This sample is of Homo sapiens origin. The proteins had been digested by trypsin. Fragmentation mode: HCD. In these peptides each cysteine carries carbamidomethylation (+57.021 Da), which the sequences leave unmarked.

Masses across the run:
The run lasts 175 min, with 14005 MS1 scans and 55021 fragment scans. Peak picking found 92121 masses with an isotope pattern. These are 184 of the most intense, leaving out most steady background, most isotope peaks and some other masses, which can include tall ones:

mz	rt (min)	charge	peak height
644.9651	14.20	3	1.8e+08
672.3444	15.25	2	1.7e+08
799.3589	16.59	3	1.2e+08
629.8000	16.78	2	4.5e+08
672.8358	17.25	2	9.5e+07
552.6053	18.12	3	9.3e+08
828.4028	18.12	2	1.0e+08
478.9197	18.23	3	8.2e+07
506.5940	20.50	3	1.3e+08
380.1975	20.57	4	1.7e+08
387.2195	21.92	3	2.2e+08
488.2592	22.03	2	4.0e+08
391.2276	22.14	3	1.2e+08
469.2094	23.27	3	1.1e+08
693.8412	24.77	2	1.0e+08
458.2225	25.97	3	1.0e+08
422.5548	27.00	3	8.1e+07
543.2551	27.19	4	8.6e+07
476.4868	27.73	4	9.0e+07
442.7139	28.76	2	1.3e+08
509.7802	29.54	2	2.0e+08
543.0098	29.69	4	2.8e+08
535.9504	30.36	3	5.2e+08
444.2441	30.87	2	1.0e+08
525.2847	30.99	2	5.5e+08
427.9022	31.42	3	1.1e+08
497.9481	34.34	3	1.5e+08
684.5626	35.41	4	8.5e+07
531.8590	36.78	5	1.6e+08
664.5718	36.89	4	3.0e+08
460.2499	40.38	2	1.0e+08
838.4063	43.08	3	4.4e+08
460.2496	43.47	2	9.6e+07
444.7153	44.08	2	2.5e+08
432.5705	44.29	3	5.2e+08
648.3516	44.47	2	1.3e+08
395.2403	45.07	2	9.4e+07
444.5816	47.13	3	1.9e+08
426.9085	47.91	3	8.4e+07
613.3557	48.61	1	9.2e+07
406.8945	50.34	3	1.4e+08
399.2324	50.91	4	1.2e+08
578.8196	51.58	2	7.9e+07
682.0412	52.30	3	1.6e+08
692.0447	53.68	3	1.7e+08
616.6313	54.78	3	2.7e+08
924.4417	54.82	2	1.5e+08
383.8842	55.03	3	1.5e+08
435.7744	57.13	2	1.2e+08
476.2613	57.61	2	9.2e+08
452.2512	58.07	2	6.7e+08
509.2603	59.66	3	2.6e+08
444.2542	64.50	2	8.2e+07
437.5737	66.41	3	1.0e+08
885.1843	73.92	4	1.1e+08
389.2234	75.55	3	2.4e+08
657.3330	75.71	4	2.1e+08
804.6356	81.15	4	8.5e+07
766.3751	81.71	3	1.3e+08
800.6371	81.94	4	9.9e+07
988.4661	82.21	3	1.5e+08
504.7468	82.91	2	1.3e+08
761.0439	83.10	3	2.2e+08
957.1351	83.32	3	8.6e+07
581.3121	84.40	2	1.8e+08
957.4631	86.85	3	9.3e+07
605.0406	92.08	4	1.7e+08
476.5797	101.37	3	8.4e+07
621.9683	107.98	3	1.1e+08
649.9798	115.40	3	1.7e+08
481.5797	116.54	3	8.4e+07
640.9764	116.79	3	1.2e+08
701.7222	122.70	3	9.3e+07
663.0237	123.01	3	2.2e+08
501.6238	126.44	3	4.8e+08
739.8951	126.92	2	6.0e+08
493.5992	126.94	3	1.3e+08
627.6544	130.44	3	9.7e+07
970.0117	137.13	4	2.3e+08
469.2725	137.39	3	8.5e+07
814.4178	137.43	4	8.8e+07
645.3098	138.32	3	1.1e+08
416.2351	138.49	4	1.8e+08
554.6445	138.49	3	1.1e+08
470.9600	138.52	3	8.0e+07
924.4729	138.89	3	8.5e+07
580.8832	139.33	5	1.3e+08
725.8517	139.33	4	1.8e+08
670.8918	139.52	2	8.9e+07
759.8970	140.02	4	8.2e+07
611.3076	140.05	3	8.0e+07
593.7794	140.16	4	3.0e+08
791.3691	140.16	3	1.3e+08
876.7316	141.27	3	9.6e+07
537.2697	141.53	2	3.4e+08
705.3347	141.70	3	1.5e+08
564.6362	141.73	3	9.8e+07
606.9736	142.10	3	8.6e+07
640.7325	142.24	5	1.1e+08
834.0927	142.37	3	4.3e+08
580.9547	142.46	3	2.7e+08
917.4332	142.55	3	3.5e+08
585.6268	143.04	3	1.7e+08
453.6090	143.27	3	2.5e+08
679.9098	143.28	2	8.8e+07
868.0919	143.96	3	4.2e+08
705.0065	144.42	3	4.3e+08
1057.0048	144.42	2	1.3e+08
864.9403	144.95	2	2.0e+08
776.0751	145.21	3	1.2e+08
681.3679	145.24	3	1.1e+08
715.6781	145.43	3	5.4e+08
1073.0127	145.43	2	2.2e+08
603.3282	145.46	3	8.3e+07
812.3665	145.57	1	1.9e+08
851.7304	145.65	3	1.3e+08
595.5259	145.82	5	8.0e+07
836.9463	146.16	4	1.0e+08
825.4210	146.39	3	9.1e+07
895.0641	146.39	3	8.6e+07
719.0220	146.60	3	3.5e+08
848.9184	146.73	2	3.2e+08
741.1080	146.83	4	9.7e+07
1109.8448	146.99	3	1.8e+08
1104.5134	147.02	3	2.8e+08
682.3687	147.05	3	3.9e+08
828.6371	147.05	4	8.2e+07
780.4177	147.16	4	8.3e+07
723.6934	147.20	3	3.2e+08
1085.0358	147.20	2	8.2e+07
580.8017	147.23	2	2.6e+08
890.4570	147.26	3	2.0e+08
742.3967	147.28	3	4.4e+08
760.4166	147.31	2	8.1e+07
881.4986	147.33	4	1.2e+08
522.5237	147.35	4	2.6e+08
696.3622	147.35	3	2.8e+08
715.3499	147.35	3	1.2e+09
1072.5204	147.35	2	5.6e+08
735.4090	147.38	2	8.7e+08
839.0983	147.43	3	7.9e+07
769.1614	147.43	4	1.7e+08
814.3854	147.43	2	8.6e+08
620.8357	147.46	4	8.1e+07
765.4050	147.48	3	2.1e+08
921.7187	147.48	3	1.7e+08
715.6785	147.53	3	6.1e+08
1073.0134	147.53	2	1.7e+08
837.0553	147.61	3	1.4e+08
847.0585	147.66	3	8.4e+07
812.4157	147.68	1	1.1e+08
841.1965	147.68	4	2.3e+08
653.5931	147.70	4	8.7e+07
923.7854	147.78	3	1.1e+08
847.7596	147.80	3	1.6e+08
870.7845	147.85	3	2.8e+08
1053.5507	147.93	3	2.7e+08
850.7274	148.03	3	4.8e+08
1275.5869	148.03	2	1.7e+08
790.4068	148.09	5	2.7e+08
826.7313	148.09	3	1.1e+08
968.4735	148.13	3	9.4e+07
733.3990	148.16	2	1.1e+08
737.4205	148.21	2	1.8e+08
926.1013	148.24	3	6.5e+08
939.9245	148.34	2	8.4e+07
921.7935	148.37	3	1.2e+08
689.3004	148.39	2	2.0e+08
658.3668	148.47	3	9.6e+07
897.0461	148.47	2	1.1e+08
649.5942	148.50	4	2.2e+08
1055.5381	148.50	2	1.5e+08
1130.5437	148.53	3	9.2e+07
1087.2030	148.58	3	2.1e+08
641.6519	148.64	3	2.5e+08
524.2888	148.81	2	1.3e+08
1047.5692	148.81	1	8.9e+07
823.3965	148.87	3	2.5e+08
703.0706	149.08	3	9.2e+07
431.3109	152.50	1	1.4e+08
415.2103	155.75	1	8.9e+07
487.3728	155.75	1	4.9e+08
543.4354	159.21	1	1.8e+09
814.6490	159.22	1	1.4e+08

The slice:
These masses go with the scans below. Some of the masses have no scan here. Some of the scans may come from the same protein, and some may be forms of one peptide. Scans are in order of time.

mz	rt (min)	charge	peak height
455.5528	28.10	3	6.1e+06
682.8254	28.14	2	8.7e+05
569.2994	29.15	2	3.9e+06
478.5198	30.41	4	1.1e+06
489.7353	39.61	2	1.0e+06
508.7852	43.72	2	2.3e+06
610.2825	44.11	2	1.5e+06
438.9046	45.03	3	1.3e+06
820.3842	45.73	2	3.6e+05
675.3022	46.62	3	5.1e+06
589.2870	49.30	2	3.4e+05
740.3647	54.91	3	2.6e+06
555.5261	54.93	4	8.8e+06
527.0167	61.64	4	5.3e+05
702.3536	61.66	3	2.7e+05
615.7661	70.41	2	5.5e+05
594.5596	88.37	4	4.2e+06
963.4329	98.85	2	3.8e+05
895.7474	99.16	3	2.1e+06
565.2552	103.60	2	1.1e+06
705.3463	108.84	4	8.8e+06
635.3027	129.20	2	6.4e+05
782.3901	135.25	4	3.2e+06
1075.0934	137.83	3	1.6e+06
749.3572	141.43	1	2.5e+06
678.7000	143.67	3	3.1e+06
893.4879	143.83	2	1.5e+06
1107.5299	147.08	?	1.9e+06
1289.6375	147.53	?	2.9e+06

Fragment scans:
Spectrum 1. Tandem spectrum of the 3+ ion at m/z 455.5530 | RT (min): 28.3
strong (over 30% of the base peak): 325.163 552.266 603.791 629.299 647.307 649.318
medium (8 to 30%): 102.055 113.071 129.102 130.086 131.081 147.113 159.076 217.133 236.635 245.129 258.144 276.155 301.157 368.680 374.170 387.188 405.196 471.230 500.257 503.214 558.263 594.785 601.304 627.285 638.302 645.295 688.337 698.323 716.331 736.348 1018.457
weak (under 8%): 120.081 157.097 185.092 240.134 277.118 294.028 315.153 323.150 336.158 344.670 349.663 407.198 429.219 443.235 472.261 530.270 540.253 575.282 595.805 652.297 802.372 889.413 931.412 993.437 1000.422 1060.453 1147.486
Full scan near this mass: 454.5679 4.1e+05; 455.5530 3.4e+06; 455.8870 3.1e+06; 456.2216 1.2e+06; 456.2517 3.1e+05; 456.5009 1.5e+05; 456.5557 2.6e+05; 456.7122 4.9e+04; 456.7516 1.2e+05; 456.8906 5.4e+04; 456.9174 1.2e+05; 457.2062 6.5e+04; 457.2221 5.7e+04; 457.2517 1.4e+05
Annotation:
y1 +K: 147.113
y2 +E: 276.155
y3 +E: 405.196
y4 +F: 552.266
y5 +P: 649.318
y5^2: 325.163
y6 +S: 736.348
y6^2: 368.680
y10^2: 575.282
y11^2 +G: 603.791
y12^2 +S: 647.307
b2 +AS: 159.076
b5 +GRG: 429.219
b6 +A: 500.257
b7 +E: 629.299
b7^2: 315.153
b8 +S: 716.331
b9^2 +P: 407.198
y1-H2O: 129.102
y1-NH3: 130.086
y2-H2O: 258.144
y3-H2O: 387.188
y11-H2O^2: 594.785
y12-H2O^2: 638.302
b8-H2O: 698.323
b8-H2O^2: 349.663
a2: 131.081
a6: 472.261
a7: 601.304
a8: 688.337
int SP-CO: 157.097
int SP: 185.092
int PF-CO: 217.133
int PF: 245.129
int FE: 277.118
int PFE: 374.170
int PFEE: 503.214
immonium E: 102.055
immonium F: 120.081
Sequences that fit:
- ASGRGAESPFEEK, 0.99
Protein: Microtubule-associated protein 1B (MAP1B, P46821)

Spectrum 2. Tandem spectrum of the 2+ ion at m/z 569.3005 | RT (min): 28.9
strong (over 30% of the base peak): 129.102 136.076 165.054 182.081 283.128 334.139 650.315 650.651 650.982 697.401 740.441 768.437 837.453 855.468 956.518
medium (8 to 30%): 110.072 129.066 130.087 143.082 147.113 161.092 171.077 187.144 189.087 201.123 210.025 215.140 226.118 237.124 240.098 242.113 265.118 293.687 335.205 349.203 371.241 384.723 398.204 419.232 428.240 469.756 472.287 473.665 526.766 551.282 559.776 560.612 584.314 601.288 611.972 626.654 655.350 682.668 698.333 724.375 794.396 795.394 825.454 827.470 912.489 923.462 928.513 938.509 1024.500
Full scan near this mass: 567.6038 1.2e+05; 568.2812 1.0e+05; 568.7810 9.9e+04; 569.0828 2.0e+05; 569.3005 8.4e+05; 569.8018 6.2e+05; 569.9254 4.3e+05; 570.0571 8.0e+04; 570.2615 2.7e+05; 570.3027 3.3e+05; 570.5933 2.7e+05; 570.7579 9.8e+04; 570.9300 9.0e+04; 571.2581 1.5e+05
Annotation:
y1 +Y: 182.081
y2 +T: 283.128
y8: 923.462
y9 +T: 1024.500
b2 +IT: 215.140
b3 +R: 371.241
b4 +T: 472.287
b6 +PQ: 697.401
b6^2: 349.203
b7 +A: 768.437
b7^2: 384.723
b8 +S: 855.468
b8^2: 428.240
b9 +T: 956.518
y2-H2O: 265.118
b8-H2O: 837.453
b8-H2O^2: 419.232
b9-H2O: 938.509
b9-H2O^2: 469.756
a2: 187.144
a7: 740.441
a8: 827.470
int ST-CO: 161.092
int ST-H2O: 171.077
int ST: 189.087
int PQ: 226.118
int TPQA: 398.204
immonium Y: 136.076
Sequences that fit:
- ITRTPQASTY, 0.99
Protein: Microtubule-associated protein 1B (MAP1B, P46821)

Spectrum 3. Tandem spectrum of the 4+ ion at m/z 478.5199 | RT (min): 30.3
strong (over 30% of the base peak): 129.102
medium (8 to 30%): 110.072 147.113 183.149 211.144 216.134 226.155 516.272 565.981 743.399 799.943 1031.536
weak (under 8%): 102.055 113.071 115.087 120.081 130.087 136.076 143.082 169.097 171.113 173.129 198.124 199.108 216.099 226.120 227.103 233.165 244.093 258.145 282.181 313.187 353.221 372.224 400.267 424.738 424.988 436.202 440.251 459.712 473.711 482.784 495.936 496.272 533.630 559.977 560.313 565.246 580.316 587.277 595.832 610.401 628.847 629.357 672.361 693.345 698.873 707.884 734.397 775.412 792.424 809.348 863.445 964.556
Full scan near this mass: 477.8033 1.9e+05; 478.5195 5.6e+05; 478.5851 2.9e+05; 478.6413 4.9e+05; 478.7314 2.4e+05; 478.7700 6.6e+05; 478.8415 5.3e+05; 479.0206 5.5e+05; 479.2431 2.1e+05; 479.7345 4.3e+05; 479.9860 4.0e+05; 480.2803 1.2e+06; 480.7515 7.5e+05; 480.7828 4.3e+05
Annotation:
y1 +K: 147.113
y4 +SSD: 436.202
y5 +E: 565.246
y6 +K: 693.345
y8 +GL: 863.445
y10 +PA: 1031.536
y10^2: 516.272
y11^2 +K: 580.316
y12^2 +P: 628.847
y13^2 +S: 672.361
y14^2 +A: 707.884
y15^2 +A: 743.399
y15^3: 495.936
y16^2 +L: 799.943
y16^3: 533.630
y17^3 +P: 565.981
y17^4: 424.738
b2 +SK: 216.134
b3 +P: 313.187
y1-H2O: 129.102
y1-NH3: 130.087
y14-H2O^2: 698.873
y15-H2O^2: 734.397
b2-H2O: 198.124
b2-NH3: 199.108
int PAG: 226.120
int PLA: 282.181
int PLAA: 353.221
int PLAAS: 440.251
immonium E: 102.055
y17^4 iso1: 424.988
y15^3 iso1: 496.272
Sequences that fit:
- SKPLAASPKPAGLKESSDK, 0.99
Protein: Microtubule-associated protein 1B (MAP1B, P46821)

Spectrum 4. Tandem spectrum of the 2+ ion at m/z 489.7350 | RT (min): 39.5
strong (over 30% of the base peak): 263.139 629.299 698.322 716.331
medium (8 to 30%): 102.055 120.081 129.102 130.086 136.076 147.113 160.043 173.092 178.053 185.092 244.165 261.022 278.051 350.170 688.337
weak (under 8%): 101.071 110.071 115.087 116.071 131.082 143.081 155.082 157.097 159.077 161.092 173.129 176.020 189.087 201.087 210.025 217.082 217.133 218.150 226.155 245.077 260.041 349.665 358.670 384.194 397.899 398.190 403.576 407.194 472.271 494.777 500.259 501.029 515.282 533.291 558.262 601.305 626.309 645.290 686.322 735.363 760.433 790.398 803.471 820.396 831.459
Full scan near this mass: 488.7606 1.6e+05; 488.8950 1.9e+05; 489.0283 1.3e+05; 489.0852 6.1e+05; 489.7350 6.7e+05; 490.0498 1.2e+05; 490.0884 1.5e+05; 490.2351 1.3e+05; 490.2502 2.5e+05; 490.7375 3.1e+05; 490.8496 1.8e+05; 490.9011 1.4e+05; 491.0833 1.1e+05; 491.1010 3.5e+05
Against scan 1, this peptide measures about 386.18 Da lighter. Shared peaks include that scan's b2, b6, b7, b8 and b9^2. Moved by the same mass: scan 1's y5 to 263.139 (y2 here), y6 to 350.170 (y3 here).
Annotation:
y2 +PF: 263.139
y3 +S: 350.170
y8: 820.396
b2 +AS: 159.077
b6: 500.259
b7 +E: 629.299
b8 +S: 716.331
b8^2: 358.670
b9^2 +P: 407.194
b8-H2O: 698.322
b8-H2O^2: 349.665
b9-H2O^2: 398.190
a2: 131.082
a7: 601.305
a8: 688.337
int SP-CO: 157.097
int AE-CO: 173.092
int SP: 185.092
int ES-CO: 189.087
int AE: 201.087
int ES: 217.082
immonium E: 102.055
immonium F: 120.081
Sequences that fit:
- ASGRGAESPF, 0.98
Protein: Microtubule-associated protein 1B (MAP1B, P46821)

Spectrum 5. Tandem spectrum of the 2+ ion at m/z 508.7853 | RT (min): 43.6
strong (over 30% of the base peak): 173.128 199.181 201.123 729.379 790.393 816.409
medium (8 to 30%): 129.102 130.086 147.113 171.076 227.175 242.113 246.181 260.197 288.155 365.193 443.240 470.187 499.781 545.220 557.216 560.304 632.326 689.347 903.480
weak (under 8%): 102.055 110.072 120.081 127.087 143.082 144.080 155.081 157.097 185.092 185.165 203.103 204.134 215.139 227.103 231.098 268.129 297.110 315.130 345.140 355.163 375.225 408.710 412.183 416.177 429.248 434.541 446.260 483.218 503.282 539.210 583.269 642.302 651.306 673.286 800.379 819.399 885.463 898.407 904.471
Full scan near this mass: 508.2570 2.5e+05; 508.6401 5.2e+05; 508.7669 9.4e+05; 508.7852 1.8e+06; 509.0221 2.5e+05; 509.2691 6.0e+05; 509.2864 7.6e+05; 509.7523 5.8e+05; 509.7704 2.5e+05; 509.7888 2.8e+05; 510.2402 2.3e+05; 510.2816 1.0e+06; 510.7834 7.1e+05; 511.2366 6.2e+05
Annotation:
y1 +K: 147.113
y2 +V: 246.181
y3 +E: 375.225
y4 +A: 446.260
y5 +N: 560.304
y6 +E: 689.347
y7 +T: 790.393
y8 +L: 903.480
b2 +LL: 227.175
y1-H2O: 129.102
y1-NH3: 130.086
y8-H2O: 885.463
y8-H2O^2: 443.240
a2: 199.181
p-H2O^2: 499.781
int ENA: 315.130
int TEN: 345.140
int TENA: 416.177
immonium E: 102.055
Sequences that fit:
- LLTENAEVK, 0.99
Protein: Misshapen-like kinase 1 (MINK1, Q8N4C8) (or a close relative)

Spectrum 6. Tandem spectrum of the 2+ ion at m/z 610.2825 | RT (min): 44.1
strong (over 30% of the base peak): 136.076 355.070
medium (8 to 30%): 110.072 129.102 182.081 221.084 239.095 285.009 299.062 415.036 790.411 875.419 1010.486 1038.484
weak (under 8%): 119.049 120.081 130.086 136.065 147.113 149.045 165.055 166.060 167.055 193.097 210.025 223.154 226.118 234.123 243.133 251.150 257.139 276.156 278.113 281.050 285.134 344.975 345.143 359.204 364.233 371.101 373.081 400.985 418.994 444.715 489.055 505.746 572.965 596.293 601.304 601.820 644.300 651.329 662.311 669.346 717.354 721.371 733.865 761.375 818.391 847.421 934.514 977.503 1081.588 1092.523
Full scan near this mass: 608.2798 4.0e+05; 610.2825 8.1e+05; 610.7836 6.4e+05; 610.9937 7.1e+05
Annotation:
y1 +Y: 182.081
y2 +Y: 345.143
b3 +TTR: 359.204
b6 +TSD: 662.311
b7 +V: 761.375
b8 +G: 818.391
b9 +G: 875.419
b10 +Y: 1038.484
b6-H2O: 644.300
a9: 847.421
a10: 1010.486
int GGY: 278.113
immonium Y: 136.076
Sequences that fit:
- TTRTSDVGGYY, 0.99
Protein: Microtubule-associated protein 1B (MAP1B, P46821)

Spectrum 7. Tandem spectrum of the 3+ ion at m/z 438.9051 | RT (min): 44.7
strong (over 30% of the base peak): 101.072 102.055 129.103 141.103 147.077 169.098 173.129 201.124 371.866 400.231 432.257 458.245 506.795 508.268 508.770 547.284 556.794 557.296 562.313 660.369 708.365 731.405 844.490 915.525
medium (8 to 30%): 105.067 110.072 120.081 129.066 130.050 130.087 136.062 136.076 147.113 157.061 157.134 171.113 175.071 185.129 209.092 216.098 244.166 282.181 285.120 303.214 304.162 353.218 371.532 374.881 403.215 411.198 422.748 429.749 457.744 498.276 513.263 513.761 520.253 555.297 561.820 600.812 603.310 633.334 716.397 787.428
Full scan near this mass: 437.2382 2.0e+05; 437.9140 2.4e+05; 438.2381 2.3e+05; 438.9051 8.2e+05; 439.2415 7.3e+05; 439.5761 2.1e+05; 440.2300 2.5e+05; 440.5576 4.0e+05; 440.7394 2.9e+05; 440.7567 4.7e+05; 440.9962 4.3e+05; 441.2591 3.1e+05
Annotation:
y1 +K: 147.113
y2 +R: 303.214
y3 +E: 432.257
y4 +D: 547.284
y5 +L: 660.369
y6 +A: 731.405
y7 +L: 844.490
y7^2: 422.748
y8 +A: 915.525
y9^2 +P: 506.795
b2 +SS: 175.071
y1-H2O: 129.103
y1-NH3: 130.087
y9-NH3^2: 498.276
y10-H2O^2: 561.820
y10-NH3^2: 562.313
b2-H2O: 157.061
b3-H2O: 285.120
a2: 147.077
int PAL: 282.181
int PALA: 353.218
immonium Q: 101.072
immonium E: 102.055
Sequences that fit:
- SSQPALALDERK, 0.99
Protein: Microtubule-associated protein 1B (MAP1B, P46821)

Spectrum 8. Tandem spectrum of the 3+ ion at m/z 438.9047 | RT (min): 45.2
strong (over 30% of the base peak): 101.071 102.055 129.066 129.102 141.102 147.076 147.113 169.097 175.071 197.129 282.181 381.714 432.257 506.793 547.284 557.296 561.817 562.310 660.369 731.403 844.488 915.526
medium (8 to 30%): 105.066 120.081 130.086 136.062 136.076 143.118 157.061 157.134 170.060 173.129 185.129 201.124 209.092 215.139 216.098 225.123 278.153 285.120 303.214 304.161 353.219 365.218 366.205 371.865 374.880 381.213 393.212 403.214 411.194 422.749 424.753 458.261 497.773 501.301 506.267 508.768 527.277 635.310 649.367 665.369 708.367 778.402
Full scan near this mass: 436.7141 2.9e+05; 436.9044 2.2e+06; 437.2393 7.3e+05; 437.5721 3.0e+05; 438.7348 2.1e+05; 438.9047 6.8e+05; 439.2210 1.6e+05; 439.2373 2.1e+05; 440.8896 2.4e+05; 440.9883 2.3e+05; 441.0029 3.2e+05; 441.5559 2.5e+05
The same precursor as scan 7. The peaks in common include scan 7's y3, y4, y5, y6, y7, y7^2, y8 and y9^2.
Annotation:
y1 +K: 147.113
y2 +R: 303.214
y3 +E: 432.257
y4 +D: 547.284
y5 +L: 660.369
y6 +A: 731.403
y6^2: 366.205
y7 +L: 844.488
y7^2: 422.749
y8 +A: 915.526
y9^2 +P: 506.793
b2 +SS: 175.071
y1-H2O: 129.102
y1-NH3: 130.086
y10-H2O^2: 561.817
y10-NH3^2: 562.310
b2-H2O: 157.061
b3-H2O: 285.120
a2: 147.076
int PA-CO: 141.102
int AL-CO: 157.134
int PA: 169.097
int AL: 185.129
int SQ: 216.098
int PAL: 282.181
int PALA: 353.219
immonium Q: 101.071
immonium E: 102.055
Sequences that fit:
- SSQPALALDERK, 0.99
Protein: Microtubule-associated protein 1B (MAP1B, P46821)

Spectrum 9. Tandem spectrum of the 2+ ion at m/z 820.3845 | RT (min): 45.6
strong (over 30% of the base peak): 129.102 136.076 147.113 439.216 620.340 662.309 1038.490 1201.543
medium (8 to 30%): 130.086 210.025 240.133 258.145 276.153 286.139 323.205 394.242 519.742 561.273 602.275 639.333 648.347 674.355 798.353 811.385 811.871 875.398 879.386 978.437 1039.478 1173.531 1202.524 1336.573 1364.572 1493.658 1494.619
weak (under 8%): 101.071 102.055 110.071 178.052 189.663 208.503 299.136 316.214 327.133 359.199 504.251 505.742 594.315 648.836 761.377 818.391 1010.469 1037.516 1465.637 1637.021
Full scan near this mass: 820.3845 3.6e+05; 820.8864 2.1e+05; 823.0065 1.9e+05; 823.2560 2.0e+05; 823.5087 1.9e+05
Compared with scan 6, this peptide measures about 420.20 Da heavier. The peaks in common include that scan's b3, b6, b7, b8 and b10. Shifted by that mass: that scan's y1 to 602.275 (y4 here).
Annotation:
y1 +K: 147.113
y2 +E: 276.153
y3 +Y: 439.216
y4 +Y: 602.275
y7 +GGY: 879.386
b3 +TTR: 359.199
b6 +TSD: 662.309
b7 +V: 761.377
b8 +G: 818.391
b10 +GY: 1038.490
b10^2: 519.742
b11 +Y: 1201.543
b13 +YE: 1493.658
y1-H2O: 129.102
y1-NH3: 130.086
y2-H2O: 258.145
p-H2O^2: 811.385
p-NH3^2: 811.871
int YY-CO: 299.136
int YY: 327.133
immonium E: 102.055
immonium Y: 136.076
Sequences that fit:
- TTRTSDVGGYYYEK, 0.99
Protein: Microtubule-associated protein 1B (MAP1B, P46821)

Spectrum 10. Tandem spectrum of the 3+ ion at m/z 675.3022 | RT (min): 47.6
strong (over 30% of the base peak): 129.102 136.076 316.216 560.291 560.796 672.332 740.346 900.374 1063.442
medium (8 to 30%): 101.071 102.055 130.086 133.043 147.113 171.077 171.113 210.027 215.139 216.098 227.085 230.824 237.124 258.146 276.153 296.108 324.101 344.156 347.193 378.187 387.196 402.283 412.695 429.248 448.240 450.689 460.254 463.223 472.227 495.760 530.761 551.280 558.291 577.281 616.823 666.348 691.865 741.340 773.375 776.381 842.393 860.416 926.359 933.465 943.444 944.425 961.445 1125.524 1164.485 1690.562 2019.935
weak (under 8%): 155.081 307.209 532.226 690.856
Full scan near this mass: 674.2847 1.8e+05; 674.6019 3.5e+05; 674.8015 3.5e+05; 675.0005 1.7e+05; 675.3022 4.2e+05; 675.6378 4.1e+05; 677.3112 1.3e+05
Annotation:
y1 +K: 147.113
y2 +E: 276.153
y3 +A: 347.193
y4 +T: 448.240
y5 +E: 577.281
y6 +Y: 740.346
y7 +C: 900.374
y7^2: 450.689
y8 +Y: 1063.442
y8^2: 532.226
y9 +T: 1164.485
b4: 460.254
b6 +PD: 672.332
b7 +T: 773.375
b7^2: 387.196
b8 +S: 860.416
b9 +T: 961.445
y1-H2O: 129.102
y1-NH3: 130.086
y2-H2O: 258.146
b7-H2O^2: 378.187
b8-H2O: 842.393
b9-H2O: 943.444
b9-NH3: 944.425
b9-H2O^2: 472.227
a9: 933.465
int YC-CO: 296.108
int YC: 324.101
immonium E: 102.055
immonium C(cam): 133.043
immonium Y: 136.076
Sequences that fit:
- TTRTPDTSTYCYETAEK, 0.99
Protein: Microtubule-associated protein 1B (MAP1B, P46821)

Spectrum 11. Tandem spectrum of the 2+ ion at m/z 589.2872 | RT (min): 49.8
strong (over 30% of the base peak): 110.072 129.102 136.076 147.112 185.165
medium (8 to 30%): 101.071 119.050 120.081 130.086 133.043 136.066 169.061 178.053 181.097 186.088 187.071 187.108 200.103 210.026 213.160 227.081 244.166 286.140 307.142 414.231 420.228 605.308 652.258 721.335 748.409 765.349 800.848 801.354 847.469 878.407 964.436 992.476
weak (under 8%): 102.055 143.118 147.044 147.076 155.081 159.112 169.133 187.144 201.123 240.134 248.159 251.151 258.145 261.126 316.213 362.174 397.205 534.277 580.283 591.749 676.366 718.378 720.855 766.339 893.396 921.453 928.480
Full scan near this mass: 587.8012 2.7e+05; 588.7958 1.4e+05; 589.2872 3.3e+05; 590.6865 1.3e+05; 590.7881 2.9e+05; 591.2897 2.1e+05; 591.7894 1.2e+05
Annotation:
y1 +K: 147.112
y3 +SY: 397.205
y4 +H: 534.277
y5 +A: 605.308
y6 +I: 718.378
y7 +C: 878.407
b2 +EG: 187.071
y1-H2O: 129.102
y1-NH3: 130.086
b2-H2O: 169.061
a1: 102.055
p-H2O^2: 580.283
immonium H: 110.072
immonium C(cam): 133.043
immonium Y: 136.076
Sequences that fit:
- EGICIAHSYK, 0.99
Protein: Metabotropic glutamate receptor 5 (GRM5, P41594)

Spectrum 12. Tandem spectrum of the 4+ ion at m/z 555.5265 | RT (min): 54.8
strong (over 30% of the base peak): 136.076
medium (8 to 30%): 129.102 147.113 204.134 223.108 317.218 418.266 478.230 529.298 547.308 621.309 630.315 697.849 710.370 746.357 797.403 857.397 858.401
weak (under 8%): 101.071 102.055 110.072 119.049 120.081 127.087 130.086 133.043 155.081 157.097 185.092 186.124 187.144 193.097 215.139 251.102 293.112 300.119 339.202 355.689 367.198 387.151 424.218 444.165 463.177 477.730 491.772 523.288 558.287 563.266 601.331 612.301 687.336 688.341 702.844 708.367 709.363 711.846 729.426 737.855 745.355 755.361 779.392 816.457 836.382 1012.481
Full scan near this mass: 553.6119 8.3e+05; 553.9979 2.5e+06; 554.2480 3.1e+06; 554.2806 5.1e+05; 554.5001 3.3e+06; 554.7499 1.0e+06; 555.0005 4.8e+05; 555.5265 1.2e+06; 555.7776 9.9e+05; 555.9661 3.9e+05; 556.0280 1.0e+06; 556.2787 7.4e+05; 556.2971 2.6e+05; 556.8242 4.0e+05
Annotation:
y1 +K: 147.113
y2 +G: 204.134
y3 +I: 317.218
y4 +T: 418.266
y5 +E: 547.308
y6 +Y: 710.370
y6^2: 355.689
y7 +S: 797.403
b5: 601.331
b6 +K: 729.426
b7 +S: 816.457
b10^2 +PSD: 558.287
b12^2 +SG: 630.315
b13^2 +Y: 711.846
b14^2 +S: 755.361
y1-H2O: 129.102
y1-NH3: 130.086
y2-H2O: 186.124
y5-H2O: 529.298
y7-H2O: 779.392
b9-H2O^2: 491.772
b12-H2O^2: 621.309
b13-H2O^2: 702.844
b14-H2O^2: 746.357
a2: 215.139
int SP-CO: 157.097
int SP: 185.092
int YS-CO: 223.108
int YS: 251.102
int YE: 293.112
int PSD: 300.119
int SPSD: 387.151
immonium E: 102.055
immonium Y: 136.076
Sequences that fit:
- IERTTKSPSDSGYSYETIGK, 0.99
Protein: Microtubule-associated protein 1B (MAP1B, P46821)

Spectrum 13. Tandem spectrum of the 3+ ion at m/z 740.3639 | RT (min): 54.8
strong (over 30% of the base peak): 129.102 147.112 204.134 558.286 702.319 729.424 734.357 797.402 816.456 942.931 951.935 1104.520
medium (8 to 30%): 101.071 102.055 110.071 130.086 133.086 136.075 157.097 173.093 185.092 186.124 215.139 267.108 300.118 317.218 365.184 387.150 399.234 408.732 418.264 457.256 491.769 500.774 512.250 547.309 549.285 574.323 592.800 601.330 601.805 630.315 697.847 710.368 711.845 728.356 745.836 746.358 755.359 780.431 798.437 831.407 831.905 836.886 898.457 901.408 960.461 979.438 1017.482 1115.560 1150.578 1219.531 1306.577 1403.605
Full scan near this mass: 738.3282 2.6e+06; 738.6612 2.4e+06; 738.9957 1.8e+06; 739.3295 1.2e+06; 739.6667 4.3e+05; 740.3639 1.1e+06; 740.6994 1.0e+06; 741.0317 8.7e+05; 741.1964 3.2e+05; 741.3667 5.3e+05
The same neutral mass as scan 12, in a different charge state and at about the same time. Recurring here: scan 12's b14^2, y1, y2, y3, y4, y5, y6 and y7.
Annotation:
y1 +K: 147.112
y2 +G: 204.134
y3 +I: 317.218
y4 +T: 418.264
y5 +E: 547.309
y6 +Y: 710.368
y7 +S: 797.402
y8 +Y: 960.461
y9 +G: 1017.482
y10 +S: 1104.520
y11 +D: 1219.531
y12 +S: 1306.577
y13^2 +P: 702.319
y14^2 +S: 745.836
b3 +IER: 399.234
b5 +TT: 601.330
b6 +K: 729.424
b7 +S: 816.456
b7^2: 408.732
b8^2 +P: 457.256
b9^2 +S: 500.774
b10 +D: 1115.560
b10^2: 558.286
b11^2 +S: 601.805
b12^2 +G: 630.315
b13^2 +Y: 711.845
b14^2 +S: 755.359
b15^2 +Y: 836.886
b16^2 +E: 901.408
b17^2 +T: 951.935
y1-H2O: 129.102
y1-NH3: 130.086
y2-H2O: 186.124
b7-H2O: 798.437
b9-H2O^2: 491.769
b10-H2O^2: 549.285
b11-H2O^2: 592.800
b14-H2O^2: 746.358
b17-H2O^2: 942.931
a2: 215.139
p-H2O^3: 734.357
int SP-CO: 157.097
int SP: 185.092
int PSD: 300.118
int SPSD: 387.150
immonium E: 102.055
immonium Y: 136.075
Sequences that fit:
- IERTTKSPSDSGYSYETIGK, 0.99
Protein: Microtubule-associated protein 1B (MAP1B, P46821)

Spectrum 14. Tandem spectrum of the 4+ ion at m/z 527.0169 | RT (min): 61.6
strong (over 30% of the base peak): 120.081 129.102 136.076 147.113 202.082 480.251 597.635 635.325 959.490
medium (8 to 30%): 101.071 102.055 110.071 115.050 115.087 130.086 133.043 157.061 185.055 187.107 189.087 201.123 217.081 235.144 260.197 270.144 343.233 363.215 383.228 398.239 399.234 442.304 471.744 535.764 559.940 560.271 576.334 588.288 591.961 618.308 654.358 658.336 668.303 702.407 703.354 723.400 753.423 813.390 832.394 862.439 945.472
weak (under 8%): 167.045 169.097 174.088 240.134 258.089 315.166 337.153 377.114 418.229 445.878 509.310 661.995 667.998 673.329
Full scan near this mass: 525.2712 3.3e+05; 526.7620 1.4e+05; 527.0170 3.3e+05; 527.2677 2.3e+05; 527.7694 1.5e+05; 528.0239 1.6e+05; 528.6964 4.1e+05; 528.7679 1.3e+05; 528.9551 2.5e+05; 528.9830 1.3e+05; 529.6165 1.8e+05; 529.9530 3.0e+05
Annotation:
y1 +K: 147.113
y2 +I: 260.197
y6: 702.407
y7 +C: 862.439
y8 +P: 959.490
y8^2: 480.251
y10^2 +SE: 588.288
y11^2 +C: 668.303
y11^3: 445.878
y14^3 +RSV: 559.940
y15^3 +I: 597.635
y16^3 +I: 635.325
b2 +SN: 202.082
b3 +I: 315.166
y1-H2O: 129.102
y1-NH3: 130.086
y8-NH3^2: 471.744
y9-H2O^2: 535.764
b2-NH3: 185.055
b6-NH3: 654.358
b7-NH3: 753.423
a2: 174.088
int SV-H2O: 169.097
int SV: 187.107
int SE-CO: 189.087
int SE: 217.081
int PC: 258.089
int CSE: 377.114
immonium Q: 101.071
immonium E: 102.055
immonium C(cam): 133.043
y14^3 iso1: 560.271
Sequences that fit:
- SNIIRSVCSEPCEKGQIK, 0.99
Protein: Metabotropic glutamate receptor 5 (GRM5, P41594)

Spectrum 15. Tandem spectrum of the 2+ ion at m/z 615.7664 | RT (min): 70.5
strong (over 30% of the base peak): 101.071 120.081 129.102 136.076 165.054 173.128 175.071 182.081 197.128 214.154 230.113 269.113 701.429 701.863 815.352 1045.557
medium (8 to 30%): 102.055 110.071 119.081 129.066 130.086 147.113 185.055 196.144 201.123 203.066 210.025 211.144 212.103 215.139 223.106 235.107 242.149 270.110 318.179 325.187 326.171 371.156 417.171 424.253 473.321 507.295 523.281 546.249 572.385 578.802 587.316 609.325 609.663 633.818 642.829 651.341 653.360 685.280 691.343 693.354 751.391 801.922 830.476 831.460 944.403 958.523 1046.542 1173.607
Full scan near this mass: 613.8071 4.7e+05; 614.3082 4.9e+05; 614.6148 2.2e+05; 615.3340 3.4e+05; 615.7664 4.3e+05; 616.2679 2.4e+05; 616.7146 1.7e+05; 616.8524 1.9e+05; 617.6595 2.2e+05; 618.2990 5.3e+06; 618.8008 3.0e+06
Annotation:
y1 +Y: 182.081
y2 +S: 269.113
y6: 685.280
b2 +DS: 203.066
b6: 546.249
b9 +PGD: 815.352
b2-H2O: 185.055
b10-H2O: 944.403
a2: 175.071
int PGD: 270.110
int TPGD: 371.156
immonium F: 120.081
immonium Y: 136.076
Sequences that fit:
- DSGGKTPGDFSY, 0.85
- something else, 0.15
Protein: Microtubule-associated protein 1B (MAP1B, P46821)

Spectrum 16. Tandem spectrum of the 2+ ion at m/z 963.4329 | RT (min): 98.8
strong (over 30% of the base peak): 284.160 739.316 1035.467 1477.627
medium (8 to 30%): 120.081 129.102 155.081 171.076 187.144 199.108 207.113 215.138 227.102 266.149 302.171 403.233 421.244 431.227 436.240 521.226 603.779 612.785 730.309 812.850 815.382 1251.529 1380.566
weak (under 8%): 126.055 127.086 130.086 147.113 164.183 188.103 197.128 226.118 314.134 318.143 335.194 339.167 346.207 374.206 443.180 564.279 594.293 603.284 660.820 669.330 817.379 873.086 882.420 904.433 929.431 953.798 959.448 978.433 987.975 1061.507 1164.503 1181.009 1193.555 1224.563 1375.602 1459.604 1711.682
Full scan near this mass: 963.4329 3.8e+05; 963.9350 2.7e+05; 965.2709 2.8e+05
Annotation:
y1 +K: 147.113
y3 +ST: 335.194
y4 +T: 436.240
y7 +SYE: 815.382
y8 +Y: 978.433
y9 +G: 1035.467
y10 +E: 1164.503
y11 +S: 1251.529
y12 +E: 1380.566
y13 +P: 1477.627
y13^2: 739.316
y14^2 +F: 812.850
b2 +IT: 215.138
b3 +S: 302.171
y1-H2O: 129.102
y1-NH3: 130.086
y13-H2O: 1459.604
y13-H2O^2: 730.309
b2-H2O: 197.128
b3-H2O: 284.160
b4-H2O: 431.227
a2: 187.144
int PE-CO: 199.108
int PE: 227.102
int PES: 314.134
immonium F: 120.081
Sequences that fit:
- ITSFPESEGYSYETSTK, 0.99
Protein: Microtubule-associated protein 1B (MAP1B, P46821)

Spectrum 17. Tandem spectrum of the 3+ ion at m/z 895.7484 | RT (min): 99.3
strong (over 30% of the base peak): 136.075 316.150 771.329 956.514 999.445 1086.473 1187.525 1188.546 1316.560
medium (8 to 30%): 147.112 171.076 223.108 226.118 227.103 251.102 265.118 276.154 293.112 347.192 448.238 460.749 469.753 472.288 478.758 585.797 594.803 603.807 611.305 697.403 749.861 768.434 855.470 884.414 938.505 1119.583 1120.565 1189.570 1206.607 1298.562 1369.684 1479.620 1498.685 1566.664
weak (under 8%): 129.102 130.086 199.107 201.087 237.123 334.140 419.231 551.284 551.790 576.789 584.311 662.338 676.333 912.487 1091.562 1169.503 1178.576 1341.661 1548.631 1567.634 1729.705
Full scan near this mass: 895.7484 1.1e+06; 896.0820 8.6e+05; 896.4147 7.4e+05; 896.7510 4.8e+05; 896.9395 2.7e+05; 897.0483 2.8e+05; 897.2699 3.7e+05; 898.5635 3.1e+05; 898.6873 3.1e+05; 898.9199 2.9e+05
Relative to scan 2, the neutral mass is about 1547.64 Da heavier. Shared peaks include scan 2's b4, b6, b7, b8 and b9. Shifted by that mass: that scan's y1 to 1729.705 (y14 here).
Annotation:
y1 +K: 147.112
y2 +E: 276.154
y3 +A: 347.192
y4 +T: 448.238
y5 +Y: 611.305
y6 +C: 771.329
y7 +L: 884.414
y8 +D: 999.445
y9 +S: 1086.473
y10 +T: 1187.525
y11 +E: 1316.560
y12 +Y: 1479.620
y13 +S: 1566.664
y14 +Y: 1729.705
b4: 472.288
b6 +PQ: 697.403
b7 +A: 768.434
b8 +S: 855.470
b9 +T: 956.514
b9^2: 478.758
b10 +Y: 1119.583
b11 +S: 1206.607
b11^2: 603.807
b12 +Y: 1369.684
b13^2 +E: 749.861
y1-H2O: 129.102
y1-NH3: 130.086
y10-H2O: 1169.503
y11-H2O: 1298.562
y13-H2O: 1548.631
b8-H2O^2: 419.231
b9-H2O: 938.505
b9-H2O^2: 469.753
b10-H2O^2: 551.284
b11-NH3: 1189.570
b11-H2O^2: 594.803
b12-H2O^2: 676.333
int TP: 199.107
int AE: 201.087
int YS-CO: 223.108
int PQ: 226.118
int TY-CO: 237.123
int YS: 251.102
int TY: 265.118
int YE: 293.112
int SDL: 316.150
immonium Y: 136.075
b10-H2O^2 iso1: 551.790
Sequences that fit:
- ITRTPQASTYSYETSDLCYTAEK, 0.99
Protein: Microtubule-associated protein 1B (MAP1B, P46821)

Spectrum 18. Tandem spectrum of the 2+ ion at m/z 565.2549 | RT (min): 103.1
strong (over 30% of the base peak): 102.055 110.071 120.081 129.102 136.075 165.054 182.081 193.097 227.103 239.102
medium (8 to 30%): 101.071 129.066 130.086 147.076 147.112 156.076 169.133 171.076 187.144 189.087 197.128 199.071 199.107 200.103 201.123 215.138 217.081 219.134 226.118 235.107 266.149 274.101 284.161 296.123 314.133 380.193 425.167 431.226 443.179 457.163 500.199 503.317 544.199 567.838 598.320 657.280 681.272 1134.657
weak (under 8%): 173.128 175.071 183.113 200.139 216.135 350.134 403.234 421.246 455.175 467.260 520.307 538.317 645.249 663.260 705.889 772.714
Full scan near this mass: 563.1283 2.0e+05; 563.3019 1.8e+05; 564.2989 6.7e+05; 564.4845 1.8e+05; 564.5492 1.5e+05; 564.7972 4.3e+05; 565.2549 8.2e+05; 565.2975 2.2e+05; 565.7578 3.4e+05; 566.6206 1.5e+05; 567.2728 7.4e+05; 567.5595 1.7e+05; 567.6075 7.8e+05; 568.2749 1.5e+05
Against scan 16, this peptide measures about 796.36 Da lighter. Shared peaks include that scan's b2. Moved by the same mass: that scan's y8 to 182.081 (y1 here), y11 to 455.175 (y4 here), y13 to 681.272 (y6 here).
Annotation:
y1 +Y: 182.081
y2 +G: 239.102
y4 +SE: 455.175
y6 +PE: 681.272
b2 +IT: 215.138
y3-H2O: 350.134
y6-H2O: 663.260
b2-H2O: 197.128
b3-H2O: 284.161
b4-H2O: 431.226
a2: 187.144
int SEG: 274.101
int PES-H2O: 296.123
int PES: 314.133
int PESE: 443.179
int PESEG: 500.199
immonium E: 102.055
immonium F: 120.081
immonium Y: 136.075
Sequences that fit:
- ITSFPESEGY, 0.99
Protein: Microtubule-associated protein 1B (MAP1B, P46821)

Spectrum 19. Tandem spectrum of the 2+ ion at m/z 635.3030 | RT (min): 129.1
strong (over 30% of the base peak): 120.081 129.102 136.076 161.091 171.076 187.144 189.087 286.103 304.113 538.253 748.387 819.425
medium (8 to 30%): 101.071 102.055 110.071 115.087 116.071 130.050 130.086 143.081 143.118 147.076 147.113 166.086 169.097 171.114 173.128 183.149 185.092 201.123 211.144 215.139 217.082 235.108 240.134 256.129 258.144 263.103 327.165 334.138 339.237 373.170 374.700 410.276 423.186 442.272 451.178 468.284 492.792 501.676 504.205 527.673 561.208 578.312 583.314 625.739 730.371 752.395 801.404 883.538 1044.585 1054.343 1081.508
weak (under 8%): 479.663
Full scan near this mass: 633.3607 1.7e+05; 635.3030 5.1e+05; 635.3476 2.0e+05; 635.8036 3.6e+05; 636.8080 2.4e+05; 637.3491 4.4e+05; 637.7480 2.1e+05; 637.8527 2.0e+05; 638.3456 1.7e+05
Annotation:
y1 +F: 166.086
y4 +KED: 538.253
y6 +PI: 748.387
y6^2: 374.700
y7 +A: 819.425
y9 +DF: 1081.508
b2 +ST: 189.087
b3 +D: 304.113
b4 +F: 451.178
y2-H2O: 263.103
y6-H2O: 730.371
y7-H2O: 801.404
b2-H2O: 171.076
b3-H2O: 286.103
b5-H2O: 504.205
a2: 161.091
a4: 423.186
int AP: 169.097
int PI-CO: 183.149
int PI: 211.144
int TD: 217.082
int KE-H2O: 240.134
int KE: 258.144
int DFA: 334.138
int PIK: 339.237
int KED: 373.170
int APIK: 410.276
int PIKE: 468.284
immonium E: 102.055
immonium F: 120.081
Sequences that fit:
- STDFAPIKEDF, 0.99
Protein: Microtubule-associated protein 1B (MAP1B, P46821)

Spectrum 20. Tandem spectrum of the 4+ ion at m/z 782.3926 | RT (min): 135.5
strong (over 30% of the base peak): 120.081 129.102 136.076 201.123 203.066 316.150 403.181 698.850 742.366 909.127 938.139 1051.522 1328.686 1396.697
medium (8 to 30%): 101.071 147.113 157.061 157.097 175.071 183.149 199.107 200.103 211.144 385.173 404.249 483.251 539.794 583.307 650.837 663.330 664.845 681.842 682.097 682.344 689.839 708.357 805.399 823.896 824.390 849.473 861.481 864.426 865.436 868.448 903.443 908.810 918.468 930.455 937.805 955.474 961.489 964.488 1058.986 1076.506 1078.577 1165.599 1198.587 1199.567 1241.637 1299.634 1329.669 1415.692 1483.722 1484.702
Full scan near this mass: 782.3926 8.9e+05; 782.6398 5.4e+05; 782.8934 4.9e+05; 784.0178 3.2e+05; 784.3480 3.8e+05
Annotation:
y1 +K: 147.113
y3 +KE: 404.249
y8: 849.473
y9 +D: 964.488
y10 +S: 1051.522
y11 +F: 1198.587
y12 +T: 1299.634
y13 +P: 1396.697
y13^2: 698.850
y14 +S: 1483.722
y14^2: 742.366
y15^2 +Y: 823.896
y26^3: 937.805
b2 +SD: 203.066
b3 +I: 316.150
b4 +S: 403.181
y1-H2O: 129.102
y13-H2O^2: 689.839
b4-H2O: 385.173
a2: 175.071
int PL-CO: 183.149
int TP: 199.107
int IS: 201.123
int PL: 211.144
immonium F: 120.081
immonium Y: 136.076
y15^2 iso1: 824.390
y26^3 iso1: 938.139
Sequences that fit:
- SDISPLTPRESSPLYSPTFSDSTSAVKEK, 0.90
Protein: Microtubule-associated protein 1B (MAP1B, P46821)

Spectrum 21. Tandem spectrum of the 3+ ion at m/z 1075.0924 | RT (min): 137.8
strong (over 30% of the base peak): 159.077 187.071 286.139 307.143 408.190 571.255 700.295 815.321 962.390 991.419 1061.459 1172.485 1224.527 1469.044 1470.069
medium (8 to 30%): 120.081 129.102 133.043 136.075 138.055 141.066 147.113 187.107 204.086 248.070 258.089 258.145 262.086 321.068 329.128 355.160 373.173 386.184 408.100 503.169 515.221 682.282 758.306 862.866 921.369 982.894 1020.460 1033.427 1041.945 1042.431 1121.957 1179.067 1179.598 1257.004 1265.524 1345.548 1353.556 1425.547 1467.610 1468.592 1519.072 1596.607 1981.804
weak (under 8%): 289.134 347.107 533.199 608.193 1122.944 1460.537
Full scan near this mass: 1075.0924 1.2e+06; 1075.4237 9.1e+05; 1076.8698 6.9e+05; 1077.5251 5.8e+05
Annotation:
y1 +K: 147.113
y2 +C: 307.143
y3 +T: 408.190
y4 +Y: 571.255
y5 +E: 700.295
y6 +D: 815.321
y7 +F: 962.390
y8 +V: 1061.459
y9 +Y: 1224.527
y10 +E: 1353.556
y11 +N: 1467.610
y13^2 +KE: 862.866
y15 +PC: 1981.804
y15^2: 991.419
y16^2 +T: 1041.945
y17^2 +C: 1121.957
y18^2 +T: 1172.485
y19^2 +W: 1265.524
y20^2 +C: 1345.548
y21^2 +C: 1425.547
b2 +GE: 187.071
b3 +V: 286.139
b4 +S: 373.173
b5 +C: 533.199
y1-H2O: 129.102
y2-H2O: 289.134
y5-H2O: 682.282
y15-NH3^2: 982.894
y16-NH3^2: 1033.427
y19-NH3^2: 1257.004
y22-NH3^2: 1460.537
b4-H2O: 355.160
a2: 159.077
a3: 258.145
int VS: 187.107
int SC: 248.070
int PC: 258.089
int TC: 262.086
int CC: 321.068
int PCK: 386.184
int SCC: 408.100
int CCWT: 608.193
immonium F: 120.081
immonium C(cam): 133.043
immonium Y: 136.075
Sequences that fit:
- GEVSCCWTCTPCKENEYVFDEYTCK isolated at M+1, 0.99
Protein: Metabotropic glutamate receptor 5 (GRM5, P41594)

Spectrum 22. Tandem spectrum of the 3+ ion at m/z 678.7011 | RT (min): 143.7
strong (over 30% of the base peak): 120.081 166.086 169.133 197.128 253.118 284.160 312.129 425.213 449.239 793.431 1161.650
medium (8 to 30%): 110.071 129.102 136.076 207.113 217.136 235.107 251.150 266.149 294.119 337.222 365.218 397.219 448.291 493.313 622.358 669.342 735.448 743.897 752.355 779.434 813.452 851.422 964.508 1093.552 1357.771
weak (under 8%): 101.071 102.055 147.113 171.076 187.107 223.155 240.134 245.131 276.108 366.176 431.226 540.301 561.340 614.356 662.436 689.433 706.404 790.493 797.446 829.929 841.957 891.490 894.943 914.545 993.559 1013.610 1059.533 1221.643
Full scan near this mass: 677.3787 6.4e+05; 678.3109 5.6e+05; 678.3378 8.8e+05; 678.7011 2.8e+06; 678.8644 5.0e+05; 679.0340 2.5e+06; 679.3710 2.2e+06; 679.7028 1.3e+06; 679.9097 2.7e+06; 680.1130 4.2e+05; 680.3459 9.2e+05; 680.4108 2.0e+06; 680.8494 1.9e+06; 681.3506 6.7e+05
Annotation:
y1 +F: 166.086
y2 +S: 253.118
y4 +PV: 449.239
y8: 813.452
b3 +SSH: 312.129
b4 +L: 425.213
b7 +PTE: 752.355
b8 +V: 851.422
b9 +I: 964.508
b10 +E: 1093.552
b11 +K: 1221.643
b14^2 +PPA: 743.897
b15^2 +V: 793.431
b16^2 +P: 841.957
b17^2 +V: 891.490
y2-H2O: 235.107
y4-H2O: 431.226
b3-H2O: 294.119
a4: 397.219
int VP-CO: 169.133
int VS: 187.107
int VP: 197.128
int HL-CO: 223.155
int HL: 251.150
int PPA: 266.149
int PVS: 284.160
int PPAV: 365.218
int PTEVI: 540.301
int PPAVPV: 561.340
int PTEVIE: 669.342
immonium E: 102.055
immonium H: 110.071
immonium F: 120.081
Sequences that fit:
- SSHLPTEVIEKPPAVPVSF, 0.99
Protein: Microtubule-associated protein 1B (MAP1B, P46821)

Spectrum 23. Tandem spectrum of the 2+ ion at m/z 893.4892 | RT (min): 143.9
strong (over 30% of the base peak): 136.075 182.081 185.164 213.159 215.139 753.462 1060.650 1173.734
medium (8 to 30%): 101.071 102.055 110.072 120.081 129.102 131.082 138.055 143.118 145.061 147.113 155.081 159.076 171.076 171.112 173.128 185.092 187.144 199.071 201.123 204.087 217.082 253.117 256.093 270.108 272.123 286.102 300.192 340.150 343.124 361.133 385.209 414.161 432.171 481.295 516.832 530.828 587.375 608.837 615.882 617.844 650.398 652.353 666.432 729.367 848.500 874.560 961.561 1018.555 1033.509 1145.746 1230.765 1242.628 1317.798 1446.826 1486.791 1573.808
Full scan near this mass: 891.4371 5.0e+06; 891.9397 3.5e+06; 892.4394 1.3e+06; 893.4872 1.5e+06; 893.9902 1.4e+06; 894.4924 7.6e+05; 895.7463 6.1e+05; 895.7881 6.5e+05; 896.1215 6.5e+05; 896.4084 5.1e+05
Annotation:
y1 +Y: 182.081
y2 +A: 253.117
y3 +S: 340.150
y14: 1486.791
y15 +S: 1573.808
b2 +VL: 213.159
b3 +S: 300.192
b6 +PLR: 666.432
b7 +S: 753.462
b10 +PPL: 1060.650
b10^2: 530.828
b11 +I: 1173.734
b11^2: 587.375
b12 +G: 1230.765
b12^2: 615.882
b13 +S: 1317.798
b14 +E: 1446.826
b13-H2O^2: 650.398
a2: 185.164
a11: 1145.746
int SA-CO: 131.082
int IG-CO: 143.118
int GS: 145.061
int SA: 159.076
int IG: 171.112
int LS-CO: 173.128
int SP: 185.092
int SE-H2O: 199.071
int LS: 201.123
int SE: 217.082
int GSES: 361.133
immonium E: 102.055
immonium Y: 136.075
Sequences that fit:
- VLSPLRSPPLIGSESAY, 0.99
Protein: Microtubule-associated protein 1B (MAP1B, P46821)

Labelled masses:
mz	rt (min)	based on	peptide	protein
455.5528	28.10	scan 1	ASGRGAESPFEEK	MAP1B
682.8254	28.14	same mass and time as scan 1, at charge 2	ASGRGAESPFEEK	MAP1B
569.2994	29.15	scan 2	ITRTPQASTY	MAP1B
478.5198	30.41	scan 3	SKPLAASPKPAGLKESSDK	MAP1B
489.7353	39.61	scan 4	ASGRGAESPF	MAP1B
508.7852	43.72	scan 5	LLTENAEVK	MINK1 (or a close relative)
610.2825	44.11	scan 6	TTRTSDVGGYY	MAP1B
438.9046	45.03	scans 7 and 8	SSQPALALDERK	MAP1B
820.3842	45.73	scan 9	TTRTSDVGGYYYEK	MAP1B
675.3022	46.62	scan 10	TTRTPDTSTYCYETAEK	MAP1B
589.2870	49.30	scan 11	EGICIAHSYK	GRM5
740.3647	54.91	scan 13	IERTTKSPSDSGYSYETIGK	MAP1B
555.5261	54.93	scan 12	IERTTKSPSDSGYSYETIGK	MAP1B
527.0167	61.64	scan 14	SNIIRSVCSEPCEKGQIK	GRM5
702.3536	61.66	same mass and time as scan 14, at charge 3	SNIIRSVCSEPCEKGQIK	GRM5
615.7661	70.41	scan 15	DSGGKTPGDFSY	MAP1B
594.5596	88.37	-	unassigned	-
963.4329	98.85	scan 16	ITSFPESEGYSYETSTK	MAP1B
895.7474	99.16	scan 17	ITRTPQASTYSYETSDLCYTAEK	MAP1B
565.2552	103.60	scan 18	ITSFPESEGY	MAP1B
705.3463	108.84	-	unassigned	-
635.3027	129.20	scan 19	STDFAPIKEDF	MAP1B
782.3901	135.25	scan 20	SDISPLTPRESSPLYSPTFSDSTSAVKEK	MAP1B
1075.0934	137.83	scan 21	GEVSCCWTCTPCKENEYVFDEYTCK isolated at M+1	GRM5
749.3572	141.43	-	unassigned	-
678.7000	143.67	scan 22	SSHLPTEVIEKPPAVPVSF	MAP1B
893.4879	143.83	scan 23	VLSPLRSPPLIGSESAY	MAP1B
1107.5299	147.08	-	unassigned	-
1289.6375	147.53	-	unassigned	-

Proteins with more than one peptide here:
- Scans 1, 2, 3, 4, 6, 7, 8, 9, 10, 12, 13, 15, 16, 17, 18, 19, 20, 22 and 23: 17 peptides of Microtubule-associated protein 1B (MAP1B, P46821). These scans cover residues 1345-1363, 1394-1410, 1420-1432, 1462-1472, 1485-1496, 1782-1810, 1859-1870, 1895-1928, 2014-2070 and 2265-2283 of its 2468 residues.
- Scans 11, 14 and 21: 3 peptides of Metabotropic glutamate receptor 5 (GRM5, P41594). These scans cover residues 238-247, 504-521 and 526-550 of its 1212 residues.